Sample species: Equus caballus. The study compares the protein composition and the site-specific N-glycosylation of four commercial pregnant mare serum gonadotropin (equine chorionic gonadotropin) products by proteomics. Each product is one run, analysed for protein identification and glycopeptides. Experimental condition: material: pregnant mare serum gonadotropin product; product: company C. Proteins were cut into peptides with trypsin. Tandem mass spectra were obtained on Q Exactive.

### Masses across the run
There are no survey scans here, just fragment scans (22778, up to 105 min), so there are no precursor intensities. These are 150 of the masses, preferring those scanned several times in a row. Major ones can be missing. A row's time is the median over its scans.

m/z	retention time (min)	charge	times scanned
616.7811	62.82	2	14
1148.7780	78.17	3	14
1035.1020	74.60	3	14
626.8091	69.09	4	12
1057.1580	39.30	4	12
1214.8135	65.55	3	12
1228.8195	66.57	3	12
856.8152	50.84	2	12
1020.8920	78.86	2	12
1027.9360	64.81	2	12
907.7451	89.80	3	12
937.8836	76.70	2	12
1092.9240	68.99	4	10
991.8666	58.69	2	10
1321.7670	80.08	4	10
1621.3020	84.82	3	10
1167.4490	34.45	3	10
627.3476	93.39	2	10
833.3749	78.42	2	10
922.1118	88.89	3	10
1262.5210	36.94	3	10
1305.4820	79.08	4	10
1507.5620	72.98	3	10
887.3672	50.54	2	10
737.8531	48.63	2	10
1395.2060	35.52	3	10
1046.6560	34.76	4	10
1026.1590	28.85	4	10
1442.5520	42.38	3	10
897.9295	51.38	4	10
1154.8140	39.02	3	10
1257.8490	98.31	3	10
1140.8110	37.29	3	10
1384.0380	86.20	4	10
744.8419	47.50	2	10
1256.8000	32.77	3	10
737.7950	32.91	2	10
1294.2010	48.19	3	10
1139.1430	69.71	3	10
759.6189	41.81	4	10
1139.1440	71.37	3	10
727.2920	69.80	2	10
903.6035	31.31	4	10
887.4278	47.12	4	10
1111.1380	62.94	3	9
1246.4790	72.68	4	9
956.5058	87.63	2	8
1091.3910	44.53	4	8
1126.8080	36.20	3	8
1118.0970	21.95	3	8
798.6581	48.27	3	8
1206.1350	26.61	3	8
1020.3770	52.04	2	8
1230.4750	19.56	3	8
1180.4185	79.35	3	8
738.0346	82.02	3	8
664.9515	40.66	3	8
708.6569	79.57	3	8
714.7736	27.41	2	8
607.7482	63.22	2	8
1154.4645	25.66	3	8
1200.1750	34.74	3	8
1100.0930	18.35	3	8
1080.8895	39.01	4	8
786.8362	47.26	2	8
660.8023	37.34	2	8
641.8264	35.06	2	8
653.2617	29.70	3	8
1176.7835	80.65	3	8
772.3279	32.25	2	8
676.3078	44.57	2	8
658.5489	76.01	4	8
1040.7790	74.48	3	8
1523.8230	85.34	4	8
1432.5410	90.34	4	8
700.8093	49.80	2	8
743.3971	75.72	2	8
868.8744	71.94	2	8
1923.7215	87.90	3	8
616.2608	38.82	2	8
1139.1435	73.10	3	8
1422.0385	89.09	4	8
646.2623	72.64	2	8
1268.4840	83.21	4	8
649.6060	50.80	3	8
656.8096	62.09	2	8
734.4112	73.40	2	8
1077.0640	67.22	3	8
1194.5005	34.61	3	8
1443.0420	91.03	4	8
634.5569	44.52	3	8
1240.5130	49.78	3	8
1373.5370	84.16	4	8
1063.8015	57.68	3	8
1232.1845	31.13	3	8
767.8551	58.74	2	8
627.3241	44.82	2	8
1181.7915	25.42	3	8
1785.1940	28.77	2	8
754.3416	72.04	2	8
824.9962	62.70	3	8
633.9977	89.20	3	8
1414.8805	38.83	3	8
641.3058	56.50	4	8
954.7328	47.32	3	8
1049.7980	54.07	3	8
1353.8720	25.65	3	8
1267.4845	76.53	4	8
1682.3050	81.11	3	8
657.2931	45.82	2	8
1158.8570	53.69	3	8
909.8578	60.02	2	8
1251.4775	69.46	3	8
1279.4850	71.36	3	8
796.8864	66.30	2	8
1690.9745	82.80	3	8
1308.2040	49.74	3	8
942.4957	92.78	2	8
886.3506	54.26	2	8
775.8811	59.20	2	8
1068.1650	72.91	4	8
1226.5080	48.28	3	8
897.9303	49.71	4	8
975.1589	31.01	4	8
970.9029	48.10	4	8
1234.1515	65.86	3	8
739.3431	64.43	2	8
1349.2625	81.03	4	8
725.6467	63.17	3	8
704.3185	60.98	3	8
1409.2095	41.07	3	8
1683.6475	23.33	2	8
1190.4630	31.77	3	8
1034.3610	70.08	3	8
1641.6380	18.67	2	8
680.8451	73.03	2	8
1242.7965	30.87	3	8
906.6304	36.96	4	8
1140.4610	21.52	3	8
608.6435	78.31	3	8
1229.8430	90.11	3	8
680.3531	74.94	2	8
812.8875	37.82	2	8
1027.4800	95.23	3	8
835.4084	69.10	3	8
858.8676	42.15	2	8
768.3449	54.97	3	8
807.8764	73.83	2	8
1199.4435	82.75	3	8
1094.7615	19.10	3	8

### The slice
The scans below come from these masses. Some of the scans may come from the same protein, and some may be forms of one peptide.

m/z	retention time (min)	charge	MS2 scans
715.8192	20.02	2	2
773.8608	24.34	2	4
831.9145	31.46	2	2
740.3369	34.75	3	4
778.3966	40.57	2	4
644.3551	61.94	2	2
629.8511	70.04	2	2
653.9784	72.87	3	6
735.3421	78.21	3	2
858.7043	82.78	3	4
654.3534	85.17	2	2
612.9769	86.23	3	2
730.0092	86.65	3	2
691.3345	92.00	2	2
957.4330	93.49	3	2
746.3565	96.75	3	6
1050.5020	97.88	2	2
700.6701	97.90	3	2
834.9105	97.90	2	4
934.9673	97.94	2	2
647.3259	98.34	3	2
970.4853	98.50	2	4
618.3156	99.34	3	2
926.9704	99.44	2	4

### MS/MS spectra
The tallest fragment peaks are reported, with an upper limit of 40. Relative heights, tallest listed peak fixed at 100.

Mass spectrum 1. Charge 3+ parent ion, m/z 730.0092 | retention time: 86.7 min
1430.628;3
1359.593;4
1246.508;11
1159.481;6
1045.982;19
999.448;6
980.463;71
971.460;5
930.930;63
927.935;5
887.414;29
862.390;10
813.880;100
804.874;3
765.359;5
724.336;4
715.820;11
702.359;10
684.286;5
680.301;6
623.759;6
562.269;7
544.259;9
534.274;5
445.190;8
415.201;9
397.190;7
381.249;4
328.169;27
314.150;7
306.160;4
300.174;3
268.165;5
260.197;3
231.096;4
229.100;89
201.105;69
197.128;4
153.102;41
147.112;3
Ions assigned: 147.112 is y1 +K, 260.197 is y2 +I, 702.359 is y6, 862.390 is y7 +C(+57.02), 999.448 is y8 +H, 1159.481 is y9 +C(+57.02), 1246.508 is y10 +S, 623.759 is y10++, 1359.593 is y11 +L, 680.301 is y11++, 1430.628 is y12 +A, 715.820 is y12++, 765.359 is y13++ +V, 813.880 is y14++ +P, 887.414 is y15++ +F, 930.930 is y16++ +S, 980.463 is y17++ +V, 1045.982 is y18++ +M, 229.100 is b2 +PM, 328.169 is b3 +V, 415.201 is b4 +S, 562.269 is b5 +F, 804.874 is y14-H2O++, 971.460 is y17-H2O++, 397.190 is b4-H2O, 544.259 is b5-H2O, 201.105 is a2, 300.174 is a3, 534.274 is a5, 724.336 is precursor-NH3+++, 197.128 is int. PV, 268.165 is int. PVA, 381.249 is int. PVAL
Peptide call: PMVSFPVALSC(+57.02)HC(+57.02)GPC(+57.02)QIK (confidence 99%)
Source protein: Lutropin/choriogonadotropin subunit beta (LHB, P08751)

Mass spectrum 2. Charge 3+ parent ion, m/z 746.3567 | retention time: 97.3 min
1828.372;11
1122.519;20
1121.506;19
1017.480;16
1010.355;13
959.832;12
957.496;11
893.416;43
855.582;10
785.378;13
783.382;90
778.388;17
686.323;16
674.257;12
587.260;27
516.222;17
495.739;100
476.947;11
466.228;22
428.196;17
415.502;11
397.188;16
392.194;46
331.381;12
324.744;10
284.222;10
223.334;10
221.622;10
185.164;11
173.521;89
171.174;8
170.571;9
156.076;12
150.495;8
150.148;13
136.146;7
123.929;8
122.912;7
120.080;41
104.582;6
Ions assigned: 156.076 is y1 +H, 516.222 is y4 +LSC(+57.02), 587.260 is y5 +A, 686.323 is y6 +V, 783.382 is y7 +P, 392.194 is y7++, 1017.480 is y9 +SF, 428.196 is b4, 778.388 is b8, 893.416 is b9 +D, 1121.506 is b11 +PM, 466.228 is int. PPGVD, 120.080 is Imm-F, 1122.519 is b11 iso1
Peptide call: LPGC(+57.02)PPGVDPMVSFPVALSC(+57.02)H (confidence 99%)
Source protein: Lutropin/choriogonadotropin subunit beta (LHB, P08751)

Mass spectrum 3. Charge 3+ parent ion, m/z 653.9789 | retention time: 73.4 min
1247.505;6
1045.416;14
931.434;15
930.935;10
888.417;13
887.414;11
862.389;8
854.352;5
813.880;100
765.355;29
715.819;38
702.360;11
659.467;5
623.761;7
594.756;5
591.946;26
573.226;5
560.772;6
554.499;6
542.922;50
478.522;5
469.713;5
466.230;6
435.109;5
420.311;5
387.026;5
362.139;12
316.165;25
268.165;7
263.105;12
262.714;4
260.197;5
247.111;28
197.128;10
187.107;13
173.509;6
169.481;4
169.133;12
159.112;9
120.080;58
Relative to scan 1, this peptide measures about 228.09 Da lighter. Recurring here: scan 1's y6, y7, y10++, y12++, y13++, y14++, y15++ and y16++. Shifted by that mass: scan 1's b4 to 187.107 (b2 here).
Ions assigned: 260.197 is y2 +IK, 702.360 is y6, 862.389 is y7 +C(+57.02), 623.761 is y10++ +SC(+57.02)H, 715.819 is y12++ +AL, 765.355 is y13++ +V, 813.880 is y14++ +P, 542.922 is y14+++, 887.414 is y15++ +F, 591.946 is y15+++, 930.935 is y16++ +S, 187.107 is b2 +VS, 316.165 is b3-H2O, 159.112 is a2, 169.133 is int. PV-CO, 197.128 is int. PV, 268.165 is int. PVA, 120.080 is Imm-F, 931.434 is y16++ iso1
Peptide call: VSFPVALSC(+57.02)HC(+57.02)GPC(+57.02)QIK (confidence 99%)
Source protein: Lutropin/choriogonadotropin subunit beta (LHB, P08751)

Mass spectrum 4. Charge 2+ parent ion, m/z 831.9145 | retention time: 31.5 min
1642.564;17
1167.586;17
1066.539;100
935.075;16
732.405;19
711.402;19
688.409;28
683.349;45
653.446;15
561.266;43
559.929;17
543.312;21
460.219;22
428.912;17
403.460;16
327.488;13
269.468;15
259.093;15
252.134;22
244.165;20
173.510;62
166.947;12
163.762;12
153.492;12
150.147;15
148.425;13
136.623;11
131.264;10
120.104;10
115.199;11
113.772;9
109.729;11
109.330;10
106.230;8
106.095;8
Ions assigned: 244.165 is y2 +PK, 543.312 is y5 +PTT, 711.402 is y7 +PA, 1066.539 is y10 +PEE, 1167.586 is y11 +T, 683.349 is y13++ +PT
Peptide call: EPAPTTPEEPAPTTPK (confidence 90%)
Source protein: Uncharacterized protein (A0A9L0SX36)

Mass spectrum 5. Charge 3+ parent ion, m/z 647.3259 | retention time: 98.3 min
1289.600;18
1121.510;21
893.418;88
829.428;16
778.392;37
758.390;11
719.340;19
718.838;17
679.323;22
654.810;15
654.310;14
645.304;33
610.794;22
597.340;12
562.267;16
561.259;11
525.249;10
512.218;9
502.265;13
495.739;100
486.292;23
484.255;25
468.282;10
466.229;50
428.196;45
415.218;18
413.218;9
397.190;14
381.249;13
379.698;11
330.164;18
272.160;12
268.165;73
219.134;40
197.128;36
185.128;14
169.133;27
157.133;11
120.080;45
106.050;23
Compared with scan 2, the neutral mass is about 297.09 Da lighter. Shared peaks include that scan's b4, b8, b9 and b11. Shifted by that mass: scan 2's y4 to 219.134 (y2 here), y7 to 486.292 (y5 here).
Ions assigned: 106.050 is y1 +S, 219.134 is y2 +L, 486.292 is y5 +PVA, 268.165 is b3 +LPG, 428.196 is b4 +C(+57.02), 525.249 is b5 +P, 679.323 is b7 +PG, 778.392 is b8 +V, 893.418 is b9 +D, 1121.510 is b11 +PM, 272.160 is y3-H2O, 468.282 is y5-H2O, 1289.600 is b13-H2O, 157.133 is int. AL-CO, 169.133 is int. PV-CO, 185.128 is int. AL, 197.128 is int. PV, 381.249 is int. PVAL, 466.229 is int. PPGVD, 562.267 is int. PMVSF, 120.080 is Imm-F
Peptide call: LPGC(+57.02)PPGVDPMVSFPVALS (confidence 99%)
Source protein: Lutropin/choriogonadotropin subunit beta (LHB, P08751)

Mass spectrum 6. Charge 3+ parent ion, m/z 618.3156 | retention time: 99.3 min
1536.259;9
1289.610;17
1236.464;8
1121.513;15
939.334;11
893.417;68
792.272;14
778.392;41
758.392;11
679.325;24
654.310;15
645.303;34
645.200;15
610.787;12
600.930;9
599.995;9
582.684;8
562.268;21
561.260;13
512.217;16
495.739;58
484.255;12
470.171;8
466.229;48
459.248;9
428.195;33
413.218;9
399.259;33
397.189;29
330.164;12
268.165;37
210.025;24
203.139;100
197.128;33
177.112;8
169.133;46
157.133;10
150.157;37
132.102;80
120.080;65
Relative to scan 5, this peptide measures about 87.03 Da lighter. Recurring here: scan 5's b3, b4, b7, b8, b9 and b11. Shifted by that mass: scan 5's y2 to 132.102 (y1 here), y5 to 399.259 (y4 here).
Ions assigned: 132.102 is y1 +L, 203.139 is y2 +A, 399.259 is y4 +PV, 268.165 is b3 +LPG, 428.195 is b4 +C(+57.02), 679.325 is b7 +PPG, 778.392 is b8 +V, 893.417 is b9 +D, 1121.513 is b11 +PM, 1289.610 is b13-H2O, 169.133 is int. PV-CO, 197.128 is int. PV, 466.229 is int. PPGVD, 562.268 is int. PMVSF, 120.080 is Imm-F
Peptide call: LPGC(+57.02)PPGVDPMVSFPVAL (confidence 98%)
Source protein: Lutropin/choriogonadotropin subunit beta (LHB, P08751)

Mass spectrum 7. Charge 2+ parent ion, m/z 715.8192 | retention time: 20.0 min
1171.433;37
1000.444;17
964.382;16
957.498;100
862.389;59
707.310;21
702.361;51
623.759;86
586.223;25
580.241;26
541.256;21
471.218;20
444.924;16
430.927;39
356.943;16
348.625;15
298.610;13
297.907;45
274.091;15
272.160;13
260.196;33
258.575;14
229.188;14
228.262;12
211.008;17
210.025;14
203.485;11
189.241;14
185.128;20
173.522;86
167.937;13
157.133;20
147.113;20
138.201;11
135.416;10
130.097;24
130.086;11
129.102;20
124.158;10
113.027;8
Compared with scan 3, this peptide measures about 529.29 Da lighter. Recurring here: that scan's y2, y6, y7 and y10++.
Ions assigned: 147.113 is y1 +K, 260.196 is y2 +I, 702.361 is y6, 862.389 is y7 +C(+57.02), 580.241 is y9++ +C(+57.02)H, 623.759 is y10++ +S, 185.128 is b2 +AL, 272.160 is b3 +S, 1171.433 is b10, 586.223 is b10++, 129.102 is y1-H2O, 130.086 is y1-NH3, 157.133 is a2, 707.310 is precursor-NH3++
Peptide call: ALSC(+57.02)HC(+57.02)GPC(+57.02)QIK (confidence 99%)
Source protein: Lutropin/choriogonadotropin subunit beta (LHB, P08751)

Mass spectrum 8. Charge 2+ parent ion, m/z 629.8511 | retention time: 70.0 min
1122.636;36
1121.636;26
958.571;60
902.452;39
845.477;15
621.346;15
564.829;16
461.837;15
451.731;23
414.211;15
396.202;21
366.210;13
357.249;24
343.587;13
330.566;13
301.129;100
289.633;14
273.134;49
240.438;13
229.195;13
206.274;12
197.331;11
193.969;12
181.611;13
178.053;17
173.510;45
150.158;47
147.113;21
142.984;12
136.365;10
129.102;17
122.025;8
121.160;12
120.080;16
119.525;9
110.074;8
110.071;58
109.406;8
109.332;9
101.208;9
Ions assigned: 147.113 is y1 +K, 357.249 is y3 +PI, 845.477 is y7, 958.571 is y8 +L, 1121.636 is y9 +Y, 301.129 is b2 +HY, 414.211 is b3 +L, 902.452 is b7, 451.731 is b7++, 129.102 is y1-H2O, 396.202 is b3-H2O, 273.134 is a2, 110.071 is Imm-H, 120.080 is Imm-F, 1122.636 is y9 iso1
Peptide call: HYLQVFNPIK (confidence 80%); alternatively anything else (confidence 20%)
Source protein: Ceruloplasmin (CP, F6PQ46), if the peptide is right

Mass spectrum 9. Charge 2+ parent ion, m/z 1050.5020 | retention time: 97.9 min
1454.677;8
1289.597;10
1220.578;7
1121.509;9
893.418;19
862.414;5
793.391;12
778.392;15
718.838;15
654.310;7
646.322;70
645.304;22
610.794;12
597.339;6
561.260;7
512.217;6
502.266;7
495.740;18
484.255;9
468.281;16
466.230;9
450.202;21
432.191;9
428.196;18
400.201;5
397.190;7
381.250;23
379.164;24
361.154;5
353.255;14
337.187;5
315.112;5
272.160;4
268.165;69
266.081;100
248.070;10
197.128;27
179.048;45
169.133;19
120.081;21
Against scan 2, the neutral mass is about 137.06 Da lighter. Shared peaks include scan 2's b4, b8, b9 and b11. Moved by the same mass: scan 2's y4 to 379.164 (y3 here), y5 to 450.202 (y4 here), y7 to 646.322 (y6 here).
Ions assigned: 179.048 is y1 +C(+57.02), 266.081 is y2 +S, 379.164 is y3 +L, 450.202 is y4 +A, 646.322 is y6 +PV, 793.391 is y7 +F, 268.165 is b3 +LPG, 428.196 is b4 +C(+57.02), 778.392 is b8, 893.418 is b9 +D, 1121.509 is b11 +PM, 1220.578 is b12 +V, 1454.677 is b14 +SF, 248.070 is y2-H2O, 361.154 is y3-H2O, 432.191 is y4-H2O, 862.414 is y8-H2O, 1289.597 is b13-H2O, 400.201 is a4, 169.133 is int. PV-CO, 197.128 is int. PV, 272.160 is int. ALS, 315.112 is int. PGC(+57.02), 381.250 is int. PVAL, 466.230 is int. PPGVD, 468.281 is int. PVALS, 120.081 is Imm-F
Peptide call: LPGC(+57.02)PPGVDPMVSFPVALSC(+57.02) (confidence 99%)
Source protein: Lutropin/choriogonadotropin subunit beta (LHB, P08751)

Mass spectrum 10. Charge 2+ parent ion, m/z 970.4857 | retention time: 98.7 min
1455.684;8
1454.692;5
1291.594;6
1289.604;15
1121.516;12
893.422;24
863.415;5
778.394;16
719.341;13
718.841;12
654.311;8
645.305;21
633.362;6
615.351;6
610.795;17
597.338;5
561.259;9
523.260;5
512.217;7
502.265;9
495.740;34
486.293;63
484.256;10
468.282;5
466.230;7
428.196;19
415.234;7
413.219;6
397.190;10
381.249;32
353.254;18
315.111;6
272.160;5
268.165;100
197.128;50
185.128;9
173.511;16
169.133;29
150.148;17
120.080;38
The same neutral mass as scan 5, at another charge and at about the same time. Shared peaks include that scan's b3, b4, b8, b9, b11 and y5.
Ions assigned: 486.293 is y5, 633.362 is y6 +F, 268.165 is b3 +LPG, 428.196 is b4 +C(+57.02), 778.394 is b8, 893.422 is b9 +D, 1121.516 is b11 +PM, 1454.692 is b14 +VSF, 272.160 is y3-H2O, 468.282 is y5-H2O, 615.351 is y6-H2O, 1289.604 is b13-H2O, 169.133 is int. PV-CO, 185.128 is int. AL, 197.128 is int. PV, 315.111 is int. PGC(+57.02), 381.249 is int. PVAL, 415.234 is int. FPVA, 466.230 is int. PPGVD, 120.080 is Imm-F, 1455.684 is b14 iso1
Peptide call: LPGC(+57.02)PPGVDPMVSFPVALS (confidence 90%)
Source protein: Lutropin/choriogonadotropin subunit beta (LHB, P08751)

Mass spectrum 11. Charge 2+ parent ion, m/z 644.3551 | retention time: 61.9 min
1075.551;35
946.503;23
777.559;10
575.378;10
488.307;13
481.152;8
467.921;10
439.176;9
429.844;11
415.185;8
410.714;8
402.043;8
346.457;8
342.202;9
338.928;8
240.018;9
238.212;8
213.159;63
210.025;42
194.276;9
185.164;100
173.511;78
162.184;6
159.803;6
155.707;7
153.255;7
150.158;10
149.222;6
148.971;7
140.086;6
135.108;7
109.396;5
Ions assigned: 488.307 is y4, 946.503 is y8, 1075.551 is y9 +E, 213.159 is b2 +VI, 342.202 is b3 +E, 185.164 is a2
Peptide call: VIESEEIIEVK (confidence 90%)
Source protein: Uncharacterized protein (A0A9L0SX36)

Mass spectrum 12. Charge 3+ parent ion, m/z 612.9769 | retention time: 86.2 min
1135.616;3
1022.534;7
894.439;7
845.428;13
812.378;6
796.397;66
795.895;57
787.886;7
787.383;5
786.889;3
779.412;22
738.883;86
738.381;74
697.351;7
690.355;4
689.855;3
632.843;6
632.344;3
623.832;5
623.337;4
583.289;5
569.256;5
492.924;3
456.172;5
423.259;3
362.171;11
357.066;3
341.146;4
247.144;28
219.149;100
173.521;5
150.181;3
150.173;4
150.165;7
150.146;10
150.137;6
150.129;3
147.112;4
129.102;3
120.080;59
Ions assigned: 147.112 is y1 +K, 423.259 is y3 +YL, 583.289 is y4 +C(+57.02), 779.412 is y6 +PV, 894.439 is y7 +D, 1022.534 is y8 +K, 1135.616 is y9 +L, 632.344 is y10++ +Q, 689.855 is y11++ +D, 738.381 is y12++ +P, 795.895 is y13++ +D, 845.428 is y14++ +V, 247.144 is b2 +FV, 362.171 is b3 +D, 129.102 is y1-H2O, 623.337 is y10-H2O++, 623.832 is y10-NH3++, 786.889 is y13-H2O++, 787.383 is y13-NH3++, 219.149 is a2, 341.146 is int. PDQ, 456.172 is int. DPDQ, 697.351 is int. PDQLKD, 120.080 is Imm-F, 690.355 is y11++ iso1, 738.883 is y12++ iso1, 787.886 is y13-NH3++ iso1, 796.397 is y13++ iso1
Peptide call: FVDPDQLKDPVC(+57.02)YLK (confidence 99%)
Source protein: Macrophage colony-stimulating factor 1 (CSF1, F6SXC4)

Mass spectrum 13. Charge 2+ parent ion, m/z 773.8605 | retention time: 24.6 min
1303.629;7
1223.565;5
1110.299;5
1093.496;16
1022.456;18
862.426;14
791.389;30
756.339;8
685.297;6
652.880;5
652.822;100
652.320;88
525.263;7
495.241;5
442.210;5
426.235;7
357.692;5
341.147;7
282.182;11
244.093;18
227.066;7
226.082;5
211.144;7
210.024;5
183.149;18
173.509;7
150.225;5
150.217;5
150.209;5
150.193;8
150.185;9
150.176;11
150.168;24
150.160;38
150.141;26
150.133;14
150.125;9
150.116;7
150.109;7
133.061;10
Ions assigned: 495.241 is y5, 791.389 is y8 +PQA, 862.426 is y9 +A, 1022.456 is y10 +C(+57.02), 1093.496 is y11 +A, 1303.629 is y13 +PL, 652.320 is y13++, 244.093 is b2 +DQ, 341.147 is b3 +P, 525.263 is b5 +LA, 685.297 is b6 +C(+57.02), 756.339 is b7 +A, 226.082 is b2-H2O, 227.066 is b2-NH3, 282.182 is int. PLA, 442.210 is int. PLAC(+57.02), 652.822 is y13++ iso1
Peptide call: DQPLAC(+57.02)APQASSSSK (confidence 99%)
Source protein: Lutropin/choriogonadotropin subunit beta (LHB, P08751)

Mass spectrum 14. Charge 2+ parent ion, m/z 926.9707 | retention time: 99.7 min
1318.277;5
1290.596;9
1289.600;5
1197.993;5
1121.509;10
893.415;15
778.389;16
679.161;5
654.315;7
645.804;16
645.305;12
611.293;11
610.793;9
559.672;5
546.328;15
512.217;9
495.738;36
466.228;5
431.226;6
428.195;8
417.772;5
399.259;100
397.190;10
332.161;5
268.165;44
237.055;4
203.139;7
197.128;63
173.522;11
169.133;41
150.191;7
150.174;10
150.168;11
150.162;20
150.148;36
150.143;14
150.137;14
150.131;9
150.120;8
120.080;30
Same neutral mass as scan 6, at another charge and at about the same time. Shared peaks include scan 6's b3, b4, b8, b9, b11, y2 and y4.
Ions assigned: 203.139 is y2 +AL, 399.259 is y4 +PV, 546.328 is y5 +F, 268.165 is b3 +LPG, 428.195 is b4 +C(+57.02), 778.389 is b8, 893.415 is b9 +D, 1121.509 is b11 +PM, 1289.600 is b13-H2O, 332.161 is int. SFP, 431.226 is int. VSFP, 466.228 is int. PPGVD, 120.080 is Imm-F
Peptide call: LPGC(+57.02)PPGVDPMVSFPVAL (confidence 90%)
Source protein: Lutropin/choriogonadotropin subunit beta (LHB, P08751)

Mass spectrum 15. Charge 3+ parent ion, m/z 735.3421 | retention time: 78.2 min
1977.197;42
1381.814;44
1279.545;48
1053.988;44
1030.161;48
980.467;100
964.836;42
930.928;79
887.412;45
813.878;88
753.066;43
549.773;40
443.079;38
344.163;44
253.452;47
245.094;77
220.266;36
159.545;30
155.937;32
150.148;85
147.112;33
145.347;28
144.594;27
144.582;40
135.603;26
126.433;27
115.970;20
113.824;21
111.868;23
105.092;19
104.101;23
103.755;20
Against scan 1, this peptide measures about 16.00 Da heavier. The peaks in common include that scan's y1, y14++, y15++, y16++ and y17++. Shifted by that mass, divided by the ion's charge: that scan's b2 to 245.094, b3 to 344.163, y18++ to 1053.988.
Ions assigned: 147.112 is y1 +K, 813.878 is y14++, 887.412 is y15++ +F, 930.928 is y16++ +S, 980.467 is y17++ +V, 1053.988 is y18++ +M(+15.99), 245.094 is b2 +PM(+15.99), 344.163 is b3 +V
Peptide call: PM(+15.99)VSFPVALSC(+57.02)HC(+57.02)GPC(+57.02)QIK (confidence 75%); alternatively P(+15.99)MVSFPVALSC(+57.02)HC(+57.02)GPC(+57.02)QIK (confidence 10%)
Source protein: Lutropin/choriogonadotropin subunit beta (LHB, P08751)

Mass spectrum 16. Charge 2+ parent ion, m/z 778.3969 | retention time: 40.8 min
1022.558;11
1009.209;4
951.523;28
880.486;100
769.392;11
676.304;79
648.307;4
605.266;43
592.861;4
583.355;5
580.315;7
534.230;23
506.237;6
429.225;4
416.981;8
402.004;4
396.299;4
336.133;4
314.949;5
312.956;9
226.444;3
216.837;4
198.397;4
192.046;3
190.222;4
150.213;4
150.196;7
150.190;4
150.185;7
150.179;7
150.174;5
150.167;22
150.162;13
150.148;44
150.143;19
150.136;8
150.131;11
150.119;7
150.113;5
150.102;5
Ions assigned: none made
Peptide call: no reliable match

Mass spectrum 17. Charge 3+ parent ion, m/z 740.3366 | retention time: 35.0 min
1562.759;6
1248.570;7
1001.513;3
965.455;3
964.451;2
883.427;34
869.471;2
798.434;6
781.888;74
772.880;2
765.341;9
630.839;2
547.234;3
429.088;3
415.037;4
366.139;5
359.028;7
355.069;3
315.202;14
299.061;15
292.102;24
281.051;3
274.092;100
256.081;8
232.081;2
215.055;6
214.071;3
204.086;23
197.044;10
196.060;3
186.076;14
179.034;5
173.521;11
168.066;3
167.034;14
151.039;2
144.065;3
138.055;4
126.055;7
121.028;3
Ions assigned: none made
Peptide call: no peptide assigned

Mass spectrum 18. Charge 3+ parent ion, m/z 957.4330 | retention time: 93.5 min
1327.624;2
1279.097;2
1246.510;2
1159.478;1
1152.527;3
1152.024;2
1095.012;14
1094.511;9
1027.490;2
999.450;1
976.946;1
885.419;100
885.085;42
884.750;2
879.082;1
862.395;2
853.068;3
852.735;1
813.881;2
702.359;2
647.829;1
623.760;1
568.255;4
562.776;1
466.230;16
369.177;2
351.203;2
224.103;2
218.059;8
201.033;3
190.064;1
Against scan 1, the neutral mass is about 682.27 Da heavier. Recurring here: that scan's y6, y7, y8, y9, y10, y10++ and y14++.
Ions assigned: 702.359 is y6, 862.395 is y7 +C(+57.02), 999.450 is y8 +H, 1159.478 is y9 +C(+57.02), 1246.510 is y10 +S, 623.760 is y10++, 813.881 is y14++, 1094.511 is y19++, 1152.024 is y20++ +D, 852.735 is y23+++ +PGV, 885.085 is y24+++ +P, 218.059 is b2 +GC(+57.02), 568.255 is b6, 190.064 is a2, 853.068 is y23+++ iso1, 885.419 is y24+++ iso1, 1095.012 is y19++ iso1, 1152.527 is y20++ iso1
Peptide call: GC(+57.02)PPGVDPMVSFPVALSC(+57.02)HC(+57.02)GPC(+57.02)QIK (confidence 90%)
Source protein: Lutropin/choriogonadotropin subunit beta (LHB, P08751)

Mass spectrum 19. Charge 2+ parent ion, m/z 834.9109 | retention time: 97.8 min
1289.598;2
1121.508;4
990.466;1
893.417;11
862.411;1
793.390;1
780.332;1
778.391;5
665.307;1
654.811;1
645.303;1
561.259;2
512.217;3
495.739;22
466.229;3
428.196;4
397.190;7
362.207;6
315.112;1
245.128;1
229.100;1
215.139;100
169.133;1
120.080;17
Relative to scan 6, the neutral mass is about 184.12 Da lighter. The peaks in common include that scan's b4, b8, b9 and b11. Moved by the same mass: that scan's y4 to 215.139 (y2 here).
Ions assigned: 215.139 is y2 +PV, 362.207 is y3 +F, 428.196 is b4, 778.391 is b8, 893.417 is b9 +D, 990.466 is b10 +P, 1121.508 is b11 +M, 1289.598 is b13-H2O, 229.100 is int. PM, 245.128 is int. FP, 315.112 is int. PGC(+57.02), 466.229 is int. PPGVD, 120.080 is Imm-F
Peptide call: LPGC(+57.02)PPGVDPMVSFPV (confidence 90%)
Source protein: Lutropin/choriogonadotropin subunit beta (LHB, P08751)

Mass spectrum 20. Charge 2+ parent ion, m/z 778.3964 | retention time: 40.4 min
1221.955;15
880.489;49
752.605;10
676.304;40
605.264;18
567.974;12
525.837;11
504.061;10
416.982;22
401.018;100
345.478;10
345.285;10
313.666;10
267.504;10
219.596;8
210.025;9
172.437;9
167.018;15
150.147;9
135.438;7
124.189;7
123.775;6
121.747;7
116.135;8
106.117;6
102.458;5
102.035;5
Ions assigned: none made
Peptide call: unknown

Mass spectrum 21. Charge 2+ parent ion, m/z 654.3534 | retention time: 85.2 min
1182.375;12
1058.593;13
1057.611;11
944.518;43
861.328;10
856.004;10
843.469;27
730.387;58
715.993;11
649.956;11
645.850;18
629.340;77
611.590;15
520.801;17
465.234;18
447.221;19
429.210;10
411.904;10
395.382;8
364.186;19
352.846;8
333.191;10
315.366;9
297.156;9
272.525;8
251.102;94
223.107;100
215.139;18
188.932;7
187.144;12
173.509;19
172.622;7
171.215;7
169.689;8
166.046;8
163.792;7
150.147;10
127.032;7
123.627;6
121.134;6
Ions assigned: 333.191 is y2 +WK, 629.340 is y5 +PAQ, 730.387 is y6 +T, 843.469 is y7 +L, 944.518 is y8 +T, 1057.611 is y9 +L, 251.102 is b2 +SY, 364.186 is b3 +L, 465.234 is b4 +T, 447.221 is b4-H2O, 223.107 is a2, 187.144 is int. LT-CO, 215.139 is int. LT, 297.156 is int. PAQ
Peptide call: SYLTLTPAQWK (confidence 99%)
Source protein: a variant or close relative of Immmunoglobulin lambda light chain variable region (IGL, A0A0A1E458)

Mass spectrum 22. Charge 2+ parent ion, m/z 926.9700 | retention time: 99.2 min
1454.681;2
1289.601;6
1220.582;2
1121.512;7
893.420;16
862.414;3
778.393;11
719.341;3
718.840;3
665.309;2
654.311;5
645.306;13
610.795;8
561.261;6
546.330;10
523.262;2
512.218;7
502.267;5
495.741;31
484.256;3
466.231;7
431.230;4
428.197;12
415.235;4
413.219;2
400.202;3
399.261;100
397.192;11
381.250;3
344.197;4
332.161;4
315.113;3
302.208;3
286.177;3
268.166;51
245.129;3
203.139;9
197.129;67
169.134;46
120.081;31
Same neutral mass as scan 6, at another charge and at about the same time. Shared peaks include scan 6's b3, b4, b8, b9, b11, y2 and y4.
Ions assigned: 203.139 is y2 +AL, 302.208 is y3 +V, 399.261 is y4 +P, 546.330 is y5 +F, 268.166 is b3 +LPG, 428.197 is b4 +C(+57.02), 778.393 is b8, 893.420 is b9 +D, 1121.512 is b11 +PM, 1220.582 is b12 +V, 1454.681 is b14 +SF, 381.250 is y4-H2O, 1289.601 is b13-H2O, 400.202 is a4, 169.134 is int. PV-CO, 197.129 is int. PV, 245.129 is int. FP, 315.113 is int. PGC(+57.02), 332.161 is int. SFP, 344.197 is int. FPV, 415.235 is int. FPVA, 431.230 is int. VSFP, 466.231 is int. PPGVD, 120.081 is Imm-F
Peptide call: LPGC(+57.02)PPGVDPMVSFPVAL (confidence 99%)
Source protein: Lutropin/choriogonadotropin subunit beta (LHB, P08751)

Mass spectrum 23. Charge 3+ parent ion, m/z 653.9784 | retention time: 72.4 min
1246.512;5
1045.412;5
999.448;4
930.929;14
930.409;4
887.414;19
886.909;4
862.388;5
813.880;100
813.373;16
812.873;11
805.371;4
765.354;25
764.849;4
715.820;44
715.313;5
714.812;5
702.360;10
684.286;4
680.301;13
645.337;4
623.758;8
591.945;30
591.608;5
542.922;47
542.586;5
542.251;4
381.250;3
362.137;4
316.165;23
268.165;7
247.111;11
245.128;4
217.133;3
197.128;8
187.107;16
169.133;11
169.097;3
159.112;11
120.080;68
The same precursor as scan 3. Recurring here: scan 3's y10++, y12++, y13++, y14++, y14+++, y15++, y15+++ and y16++.
Ions assigned: 645.337 is y5, 702.360 is y6 +G, 862.388 is y7 +C(+57.02), 999.448 is y8 +H, 1246.512 is y10 +SC(+57.02), 623.758 is y10++, 680.301 is y11++ +L, 715.820 is y12++ +A, 765.354 is y13++ +V, 813.880 is y14++ +P, 542.922 is y14+++, 887.414 is y15++ +F, 591.945 is y15+++, 930.929 is y16++ +S, 187.107 is b2 +VS, 805.371 is y14-NH3++, 169.097 is b2-H2O, 316.165 is b3-H2O, 159.112 is a2, 169.133 is int. PV-CO, 197.128 is int. PV, 217.133 is int. FP-CO, 245.128 is int. FP, 268.165 is int. PVA, 381.250 is int. PVAL, 120.080 is Imm-F
Peptide call: VSFPVALSC(+57.02)HC(+57.02)GPC(+57.02)QIK (confidence 99%)
Source protein: Lutropin/choriogonadotropin subunit beta (LHB, P08751)

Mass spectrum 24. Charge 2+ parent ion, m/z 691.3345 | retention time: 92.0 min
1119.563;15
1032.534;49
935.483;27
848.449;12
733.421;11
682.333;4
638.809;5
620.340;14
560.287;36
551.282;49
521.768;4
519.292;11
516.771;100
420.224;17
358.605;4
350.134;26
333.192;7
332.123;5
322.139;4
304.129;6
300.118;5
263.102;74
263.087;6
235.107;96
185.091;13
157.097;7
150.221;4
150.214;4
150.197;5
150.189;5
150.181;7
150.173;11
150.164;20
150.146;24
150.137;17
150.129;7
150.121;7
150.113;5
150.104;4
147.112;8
Ions assigned: 147.112 is y1 +K, 333.192 is y2 +W, 420.224 is y3 +S, 519.292 is y4 +V, 620.340 is y5 +T, 733.421 is y6 +L, 848.449 is y7 +D, 935.483 is y8 +S, 1032.534 is y9 +P, 516.771 is y9++, 1119.563 is y10 +S, 560.287 is y10++, 263.102 is b2 +DF, 350.134 is b3 +S, 551.282 is y10-H2O++, 332.123 is b3-H2O, 235.107 is a2, 322.139 is a3, 682.333 is precursor-H2O++, 157.097 is int. SP-CO, 185.091 is int. SP, 300.118 is int. PSD
Peptide call: DFSPSDLTVSWK (confidence 99%)
Source protein: Immmunoglobulin lambda light chain variable region (IGL, A0A0A1E458)

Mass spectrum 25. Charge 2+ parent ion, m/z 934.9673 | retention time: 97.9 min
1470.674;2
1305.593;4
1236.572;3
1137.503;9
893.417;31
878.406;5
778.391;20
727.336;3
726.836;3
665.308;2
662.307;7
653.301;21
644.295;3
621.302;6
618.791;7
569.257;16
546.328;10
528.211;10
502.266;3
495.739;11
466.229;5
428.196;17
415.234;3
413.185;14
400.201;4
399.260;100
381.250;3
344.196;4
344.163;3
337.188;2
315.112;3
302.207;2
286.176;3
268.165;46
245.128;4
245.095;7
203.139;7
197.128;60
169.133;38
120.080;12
Relative to scan 14, this peptide measures about 15.99 Da heavier. The peaks in common include scan 14's b3, b4, b8, b9, y2, y4 and y5. Shifted by that mass: scan 14's b11 to 1137.503.
Ions assigned: 203.139 is y2 +AL, 302.207 is y3 +V, 399.260 is y4 +P, 546.328 is y5 +F, 268.165 is b3 +LPG, 428.196 is b4 +C(+57.02), 778.391 is b8, 893.417 is b9 +D, 1137.503 is b11 +PM(+15.99), 1236.572 is b12 +V, 1470.674 is b14 +SF, 381.250 is y4-H2O, 1305.593 is b13-H2O, 400.201 is a4, 169.133 is int. PV-CO, 197.128 is int. PV, 245.095 is int. PM(+15.99), 245.128 is int. FP, 315.112 is int. PGC(+57.02), 344.163 is int. PM(+15.99)V, 344.196 is int. FPV, 415.234 is int. FPVA, 466.229 is int. PPGVD, 120.080 is Imm-F
Peptide call: LPGC(+57.02)PPGVDPM(+15.99)VSFPVAL (confidence 95%)
Source protein: Lutropin/choriogonadotropin subunit beta (LHB, P08751)

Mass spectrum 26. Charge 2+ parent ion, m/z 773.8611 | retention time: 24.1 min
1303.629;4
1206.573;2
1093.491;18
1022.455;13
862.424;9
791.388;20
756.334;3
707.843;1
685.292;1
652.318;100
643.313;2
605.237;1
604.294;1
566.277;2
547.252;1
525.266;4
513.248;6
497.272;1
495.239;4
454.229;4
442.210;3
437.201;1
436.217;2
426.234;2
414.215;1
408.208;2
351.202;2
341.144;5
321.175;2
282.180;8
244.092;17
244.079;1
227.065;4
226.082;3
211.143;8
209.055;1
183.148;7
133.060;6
Same precursor as scan 13 and at about the same time. Recurring here: that scan's b7, y5, y8, y9, y10, y11, y13 and y13++.
Ions assigned: 321.175 is y3 +SSK, 408.208 is y4 +S, 495.239 is y5 +S, 566.277 is y6 +A, 791.388 is y8 +PQ, 862.424 is y9 +A, 1022.455 is y10 +C(+57.02), 1093.491 is y11 +A, 547.252 is y11++, 1206.573 is y12 +L, 1303.629 is y13 +P, 652.318 is y13++, 244.092 is b2 +DQ, 341.144 is b3 +P, 454.229 is b4 +L, 525.266 is b5 +A, 685.292 is b6 +C(+57.02), 756.334 is b7 +A, 643.313 is y13-H2O++, 226.082 is b2-H2O, 227.065 is b2-NH3, 436.217 is b4-H2O, 437.201 is b4-NH3, 426.234 is a4, 497.272 is a5, 183.148 is int. PL-CO, 211.143 is int. PL, 282.180 is int. PLA, 442.210 is int. PLAC(+57.02), 513.248 is int. PLAC(+57.02)A
Peptide call: DQPLAC(+57.02)APQASSSSK (confidence 99%)
Source protein: Lutropin/choriogonadotropin subunit beta (LHB, P08751)

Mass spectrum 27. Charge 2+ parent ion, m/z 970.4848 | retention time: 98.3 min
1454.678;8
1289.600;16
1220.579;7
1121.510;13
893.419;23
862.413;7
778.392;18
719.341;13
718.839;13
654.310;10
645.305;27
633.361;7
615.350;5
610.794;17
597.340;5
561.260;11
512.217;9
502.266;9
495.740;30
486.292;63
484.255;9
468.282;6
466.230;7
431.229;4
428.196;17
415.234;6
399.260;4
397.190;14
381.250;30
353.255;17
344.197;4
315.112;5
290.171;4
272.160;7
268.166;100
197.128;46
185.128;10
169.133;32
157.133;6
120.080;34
Same neutral mass as scan 5, in a different charge state and at about the same time. Recurring here: that scan's b3, b4, b8, b9, b11 and y5.
Ions assigned: 290.171 is y3 +ALS, 486.292 is y5 +PV, 633.361 is y6 +F, 268.166 is b3 +LPG, 428.196 is b4 +C(+57.02), 778.392 is b8, 893.419 is b9 +D, 1121.510 is b11 +PM, 1220.579 is b12 +V, 1454.678 is b14 +SF, 272.160 is y3-H2O, 468.282 is y5-H2O, 615.350 is y6-H2O, 1289.600 is b13-H2O, 157.133 is int. AL-CO, 169.133 is int. PV-CO, 185.128 is int. AL, 197.128 is int. PV, 315.112 is int. PGC(+57.02), 344.197 is int. FPV, 381.250 is int. PVAL, 415.234 is int. FPVA, 431.229 is int. VSFP, 466.230 is int. PPGVD, 120.080 is Imm-F
Peptide call: LPGC(+57.02)PPGVDPMVSFPVALS (confidence 99%)
Source protein: Lutropin/choriogonadotropin subunit beta (LHB, P08751)

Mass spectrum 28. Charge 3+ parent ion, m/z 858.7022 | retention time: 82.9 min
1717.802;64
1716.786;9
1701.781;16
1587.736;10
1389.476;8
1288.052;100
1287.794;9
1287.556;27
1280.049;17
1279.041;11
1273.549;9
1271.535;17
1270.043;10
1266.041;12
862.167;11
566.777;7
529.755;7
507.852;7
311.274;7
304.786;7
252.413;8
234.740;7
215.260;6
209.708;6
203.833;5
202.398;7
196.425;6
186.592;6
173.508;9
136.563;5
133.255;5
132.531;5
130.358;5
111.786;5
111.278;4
Ions assigned: none made
Peptide call: no confident match

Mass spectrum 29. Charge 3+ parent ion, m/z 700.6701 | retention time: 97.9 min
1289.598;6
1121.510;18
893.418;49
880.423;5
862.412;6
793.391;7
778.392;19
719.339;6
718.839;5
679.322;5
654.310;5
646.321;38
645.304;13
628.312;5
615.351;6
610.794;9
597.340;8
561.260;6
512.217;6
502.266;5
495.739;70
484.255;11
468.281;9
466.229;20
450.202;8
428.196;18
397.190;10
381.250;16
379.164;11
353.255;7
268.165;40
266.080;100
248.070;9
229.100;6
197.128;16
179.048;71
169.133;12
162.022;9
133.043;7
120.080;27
Same neutral mass as scan 9, at another charge and at about the same time. The peaks in common include scan 9's b9, b11, y1, y2, y3, y4, y6 and y7.
Ions assigned: 179.048 is y1 +C(+57.02), 266.080 is y2 +S, 379.164 is y3 +L, 450.202 is y4 +A, 646.321 is y6 +PV, 793.391 is y7 +F, 880.423 is y8 +S, 268.165 is b3 +LPG, 428.196 is b4 +C(+57.02), 679.322 is b7 +PPG, 778.392 is b8 +V, 893.418 is b9 +D, 1121.510 is b11 +PM, 248.070 is y2-H2O, 628.312 is y6-H2O, 862.412 is y8-H2O, 1289.598 is b13-H2O, 169.133 is int. PV-CO, 197.128 is int. PV, 229.100 is int. PM, 381.250 is int. PVAL, 466.229 is int. PPGVD, 468.281 is int. PVALS, 120.080 is Imm-F, 133.043 is Imm-C(cam)
Peptide call: LPGC(+57.02)PPGVDPMVSFPVALSC(+57.02) (confidence 99%)
Source protein: Lutropin/choriogonadotropin subunit beta (LHB, P08751)

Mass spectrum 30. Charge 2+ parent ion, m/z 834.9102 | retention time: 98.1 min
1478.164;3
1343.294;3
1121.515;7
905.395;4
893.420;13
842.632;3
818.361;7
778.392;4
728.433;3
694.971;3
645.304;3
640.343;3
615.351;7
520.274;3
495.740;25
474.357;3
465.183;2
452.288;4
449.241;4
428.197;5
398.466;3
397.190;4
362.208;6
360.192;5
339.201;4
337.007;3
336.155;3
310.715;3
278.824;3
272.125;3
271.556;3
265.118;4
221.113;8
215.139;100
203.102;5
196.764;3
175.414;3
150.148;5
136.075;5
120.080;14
The same precursor as scan 19 and at about the same time. The peaks in common include that scan's b4, b8, b9, b11, y2 and y3.
Ions assigned: 215.139 is y2 +PV, 362.208 is y3 +F, 449.241 is y4 +S, 428.197 is b4, 778.392 is b8, 893.420 is b9 +D, 1121.515 is b11 +PM, 272.125 is int. GVD, 120.080 is Imm-F
Peptide call: LPGC(+57.02)PPGVDPMVSFPV (confidence 90%)
Source protein: Lutropin/choriogonadotropin subunit beta (LHB, P08751)

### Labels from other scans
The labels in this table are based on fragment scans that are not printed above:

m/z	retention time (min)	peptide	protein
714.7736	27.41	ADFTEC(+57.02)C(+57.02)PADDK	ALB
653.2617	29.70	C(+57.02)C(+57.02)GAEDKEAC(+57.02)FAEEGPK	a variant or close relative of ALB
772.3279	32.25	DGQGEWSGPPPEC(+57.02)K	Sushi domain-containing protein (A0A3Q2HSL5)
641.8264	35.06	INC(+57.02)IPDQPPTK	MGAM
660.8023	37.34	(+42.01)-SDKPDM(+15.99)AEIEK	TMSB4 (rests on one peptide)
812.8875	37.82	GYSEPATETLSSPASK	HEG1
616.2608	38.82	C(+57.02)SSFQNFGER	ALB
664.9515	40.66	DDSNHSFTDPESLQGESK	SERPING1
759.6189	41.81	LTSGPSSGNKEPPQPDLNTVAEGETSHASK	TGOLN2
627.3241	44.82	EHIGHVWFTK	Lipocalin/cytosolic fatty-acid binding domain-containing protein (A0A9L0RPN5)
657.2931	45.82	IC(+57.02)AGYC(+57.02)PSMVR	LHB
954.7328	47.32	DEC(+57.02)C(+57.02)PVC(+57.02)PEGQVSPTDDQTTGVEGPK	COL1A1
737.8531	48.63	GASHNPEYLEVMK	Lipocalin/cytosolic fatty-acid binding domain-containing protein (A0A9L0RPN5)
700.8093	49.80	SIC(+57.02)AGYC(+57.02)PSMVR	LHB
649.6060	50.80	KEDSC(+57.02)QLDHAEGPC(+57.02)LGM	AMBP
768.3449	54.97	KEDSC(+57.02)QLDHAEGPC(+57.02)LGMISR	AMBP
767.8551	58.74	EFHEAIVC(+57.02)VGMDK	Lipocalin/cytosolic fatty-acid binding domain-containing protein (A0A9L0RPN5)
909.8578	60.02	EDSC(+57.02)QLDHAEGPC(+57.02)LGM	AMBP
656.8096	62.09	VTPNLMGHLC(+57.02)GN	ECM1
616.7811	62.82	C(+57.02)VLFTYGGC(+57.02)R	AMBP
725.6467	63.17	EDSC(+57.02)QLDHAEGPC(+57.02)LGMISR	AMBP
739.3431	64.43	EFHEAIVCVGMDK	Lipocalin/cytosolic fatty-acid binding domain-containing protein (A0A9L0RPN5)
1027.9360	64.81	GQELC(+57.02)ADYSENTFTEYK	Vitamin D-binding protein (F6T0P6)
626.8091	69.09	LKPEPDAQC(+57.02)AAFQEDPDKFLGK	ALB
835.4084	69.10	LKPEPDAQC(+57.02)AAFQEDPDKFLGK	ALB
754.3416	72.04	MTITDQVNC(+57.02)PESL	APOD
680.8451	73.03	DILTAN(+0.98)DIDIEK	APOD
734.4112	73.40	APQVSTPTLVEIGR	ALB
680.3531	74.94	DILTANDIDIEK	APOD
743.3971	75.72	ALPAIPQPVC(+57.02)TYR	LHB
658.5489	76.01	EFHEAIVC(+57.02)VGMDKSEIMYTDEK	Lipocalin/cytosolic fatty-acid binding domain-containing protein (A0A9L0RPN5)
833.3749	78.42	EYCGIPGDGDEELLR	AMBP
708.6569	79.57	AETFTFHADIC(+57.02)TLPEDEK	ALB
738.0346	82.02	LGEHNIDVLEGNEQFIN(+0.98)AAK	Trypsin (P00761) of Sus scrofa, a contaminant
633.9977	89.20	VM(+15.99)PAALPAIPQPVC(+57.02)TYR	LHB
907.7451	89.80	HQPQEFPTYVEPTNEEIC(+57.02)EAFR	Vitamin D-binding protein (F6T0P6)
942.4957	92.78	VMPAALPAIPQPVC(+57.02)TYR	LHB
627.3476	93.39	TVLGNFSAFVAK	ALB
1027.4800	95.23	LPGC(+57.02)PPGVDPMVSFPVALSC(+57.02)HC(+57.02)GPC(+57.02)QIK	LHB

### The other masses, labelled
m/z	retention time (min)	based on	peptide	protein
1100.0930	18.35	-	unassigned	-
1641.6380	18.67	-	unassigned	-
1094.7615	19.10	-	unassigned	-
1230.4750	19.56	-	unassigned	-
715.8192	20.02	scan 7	ALSC(+57.02)HC(+57.02)GPC(+57.02)QIK	LHB
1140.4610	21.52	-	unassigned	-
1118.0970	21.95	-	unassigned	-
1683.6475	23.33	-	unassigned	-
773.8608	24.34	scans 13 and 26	DQPLAC(+57.02)APQASSSSK	LHB
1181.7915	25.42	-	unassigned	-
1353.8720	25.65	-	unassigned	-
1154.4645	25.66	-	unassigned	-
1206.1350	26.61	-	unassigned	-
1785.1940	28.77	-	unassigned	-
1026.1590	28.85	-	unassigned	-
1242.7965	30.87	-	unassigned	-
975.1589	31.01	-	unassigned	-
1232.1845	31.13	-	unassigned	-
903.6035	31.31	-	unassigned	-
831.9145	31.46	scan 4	EPAPTTPEEPAPTTPK	Uncharacterized protein (A0A9L0SX36)
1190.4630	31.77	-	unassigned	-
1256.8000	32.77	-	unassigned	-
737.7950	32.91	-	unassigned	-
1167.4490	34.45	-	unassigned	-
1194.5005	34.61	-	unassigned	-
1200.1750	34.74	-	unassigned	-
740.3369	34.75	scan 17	unassigned	-
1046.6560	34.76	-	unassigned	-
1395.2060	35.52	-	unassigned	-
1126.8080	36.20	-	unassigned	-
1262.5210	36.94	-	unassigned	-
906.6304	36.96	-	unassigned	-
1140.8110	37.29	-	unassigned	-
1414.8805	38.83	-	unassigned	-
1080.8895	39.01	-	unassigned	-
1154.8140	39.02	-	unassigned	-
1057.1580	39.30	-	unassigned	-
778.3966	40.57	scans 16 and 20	unassigned	-
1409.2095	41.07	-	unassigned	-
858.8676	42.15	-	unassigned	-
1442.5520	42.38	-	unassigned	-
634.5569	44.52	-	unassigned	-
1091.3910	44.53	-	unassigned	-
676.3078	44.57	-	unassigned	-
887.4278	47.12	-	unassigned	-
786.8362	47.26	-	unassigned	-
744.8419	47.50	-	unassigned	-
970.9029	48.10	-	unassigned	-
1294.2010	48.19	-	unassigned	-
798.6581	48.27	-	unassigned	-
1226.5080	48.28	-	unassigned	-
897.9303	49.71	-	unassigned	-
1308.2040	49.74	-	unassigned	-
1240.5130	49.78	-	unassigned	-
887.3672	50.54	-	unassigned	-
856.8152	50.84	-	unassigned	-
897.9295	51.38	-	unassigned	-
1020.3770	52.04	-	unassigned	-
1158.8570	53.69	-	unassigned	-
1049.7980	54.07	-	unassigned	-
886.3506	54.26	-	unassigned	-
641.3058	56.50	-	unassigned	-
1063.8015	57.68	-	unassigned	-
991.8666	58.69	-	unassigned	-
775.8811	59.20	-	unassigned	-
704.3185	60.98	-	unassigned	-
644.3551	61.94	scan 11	VIESEEIIEVK	Uncharacterized protein (A0A9L0SX36)
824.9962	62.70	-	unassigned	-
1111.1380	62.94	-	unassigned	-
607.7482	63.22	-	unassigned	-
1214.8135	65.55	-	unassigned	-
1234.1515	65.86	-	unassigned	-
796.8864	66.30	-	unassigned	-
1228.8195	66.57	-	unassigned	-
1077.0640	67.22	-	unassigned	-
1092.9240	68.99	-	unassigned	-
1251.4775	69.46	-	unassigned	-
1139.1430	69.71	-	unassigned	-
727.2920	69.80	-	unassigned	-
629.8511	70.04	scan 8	HYLQVFNPIK (uncertain)	Ceruloplasmin (F6PQ46), if the peptide is right
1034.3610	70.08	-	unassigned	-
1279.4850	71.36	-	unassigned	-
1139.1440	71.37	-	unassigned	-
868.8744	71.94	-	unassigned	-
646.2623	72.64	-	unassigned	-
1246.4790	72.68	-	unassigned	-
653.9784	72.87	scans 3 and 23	VSFPVALSC(+57.02)HC(+57.02)GPC(+57.02)QIK	LHB
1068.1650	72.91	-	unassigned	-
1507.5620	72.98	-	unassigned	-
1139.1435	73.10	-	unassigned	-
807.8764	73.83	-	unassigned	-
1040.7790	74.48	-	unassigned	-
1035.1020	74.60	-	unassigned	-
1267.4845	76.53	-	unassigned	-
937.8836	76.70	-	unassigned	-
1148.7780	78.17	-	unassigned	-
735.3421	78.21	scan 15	PM(+15.99)VSFPVALSC(+57.02)HC(+57.02)GPC(+57.02)QIK (site uncertain)	LHB
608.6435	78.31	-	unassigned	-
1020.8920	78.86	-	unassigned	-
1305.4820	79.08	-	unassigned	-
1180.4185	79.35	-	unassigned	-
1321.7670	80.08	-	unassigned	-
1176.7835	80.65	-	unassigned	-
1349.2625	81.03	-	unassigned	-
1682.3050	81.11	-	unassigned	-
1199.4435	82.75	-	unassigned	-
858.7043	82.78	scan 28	unassigned	-
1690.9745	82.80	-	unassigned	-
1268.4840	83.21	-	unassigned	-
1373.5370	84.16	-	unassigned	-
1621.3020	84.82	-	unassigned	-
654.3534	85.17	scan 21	SYLTLTPAQWK	a variant or close relative of IGL
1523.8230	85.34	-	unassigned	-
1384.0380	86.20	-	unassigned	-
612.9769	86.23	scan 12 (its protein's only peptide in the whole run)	FVDPDQLKDPVC(+57.02)YLK	CSF1 (rests on one peptide)
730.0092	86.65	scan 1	PMVSFPVALSC(+57.02)HC(+57.02)GPC(+57.02)QIK	LHB
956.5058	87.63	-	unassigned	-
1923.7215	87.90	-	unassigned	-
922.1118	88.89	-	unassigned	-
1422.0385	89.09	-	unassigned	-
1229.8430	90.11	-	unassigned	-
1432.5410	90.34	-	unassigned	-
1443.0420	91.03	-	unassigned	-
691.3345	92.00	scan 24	DFSPSDLTVSWK	IGL
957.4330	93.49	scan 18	GC(+57.02)PPGVDPMVSFPVALSC(+57.02)HC(+57.02)GPC(+57.02)QIK	LHB
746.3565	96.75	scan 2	LPGC(+57.02)PPGVDPMVSFPVALSC(+57.02)H	LHB
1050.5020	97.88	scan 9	LPGC(+57.02)PPGVDPMVSFPVALSC(+57.02)	LHB
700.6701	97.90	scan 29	LPGC(+57.02)PPGVDPMVSFPVALSC(+57.02)	LHB
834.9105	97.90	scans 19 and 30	LPGC(+57.02)PPGVDPMVSFPV	LHB
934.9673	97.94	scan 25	LPGC(+57.02)PPGVDPM(+15.99)VSFPVAL	LHB
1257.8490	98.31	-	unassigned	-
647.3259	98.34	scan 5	LPGC(+57.02)PPGVDPMVSFPVALS	LHB
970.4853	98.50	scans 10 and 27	LPGC(+57.02)PPGVDPMVSFPVALS	LHB
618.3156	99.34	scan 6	LPGC(+57.02)PPGVDPMVSFPVAL	LHB
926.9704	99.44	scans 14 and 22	LPGC(+57.02)PPGVDPMVSFPVAL	LHB

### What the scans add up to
- Scans 1, 2, 3, 5, 6, 7, 9, 10, 13, 14, 15, 18, 19, 22, 23, 25, 26, 27, 29 and 30: 10 peptides of Lutropin/choriogonadotropin subunit beta (LHB, P08751). These scans cover residues 89-116 and 125-139 of its 169 residues.
- Scans 4 and 11: 2 peptides of Uncharacterized protein (A0A9L0SX36). These scans cover residues 56-66 and 302-317 of its 813 residues.
- Scans 21 and 24: 2 peptides of Immmunoglobulin lambda light chain variable region (IGL, A0A0A1E458) or of its close relatives.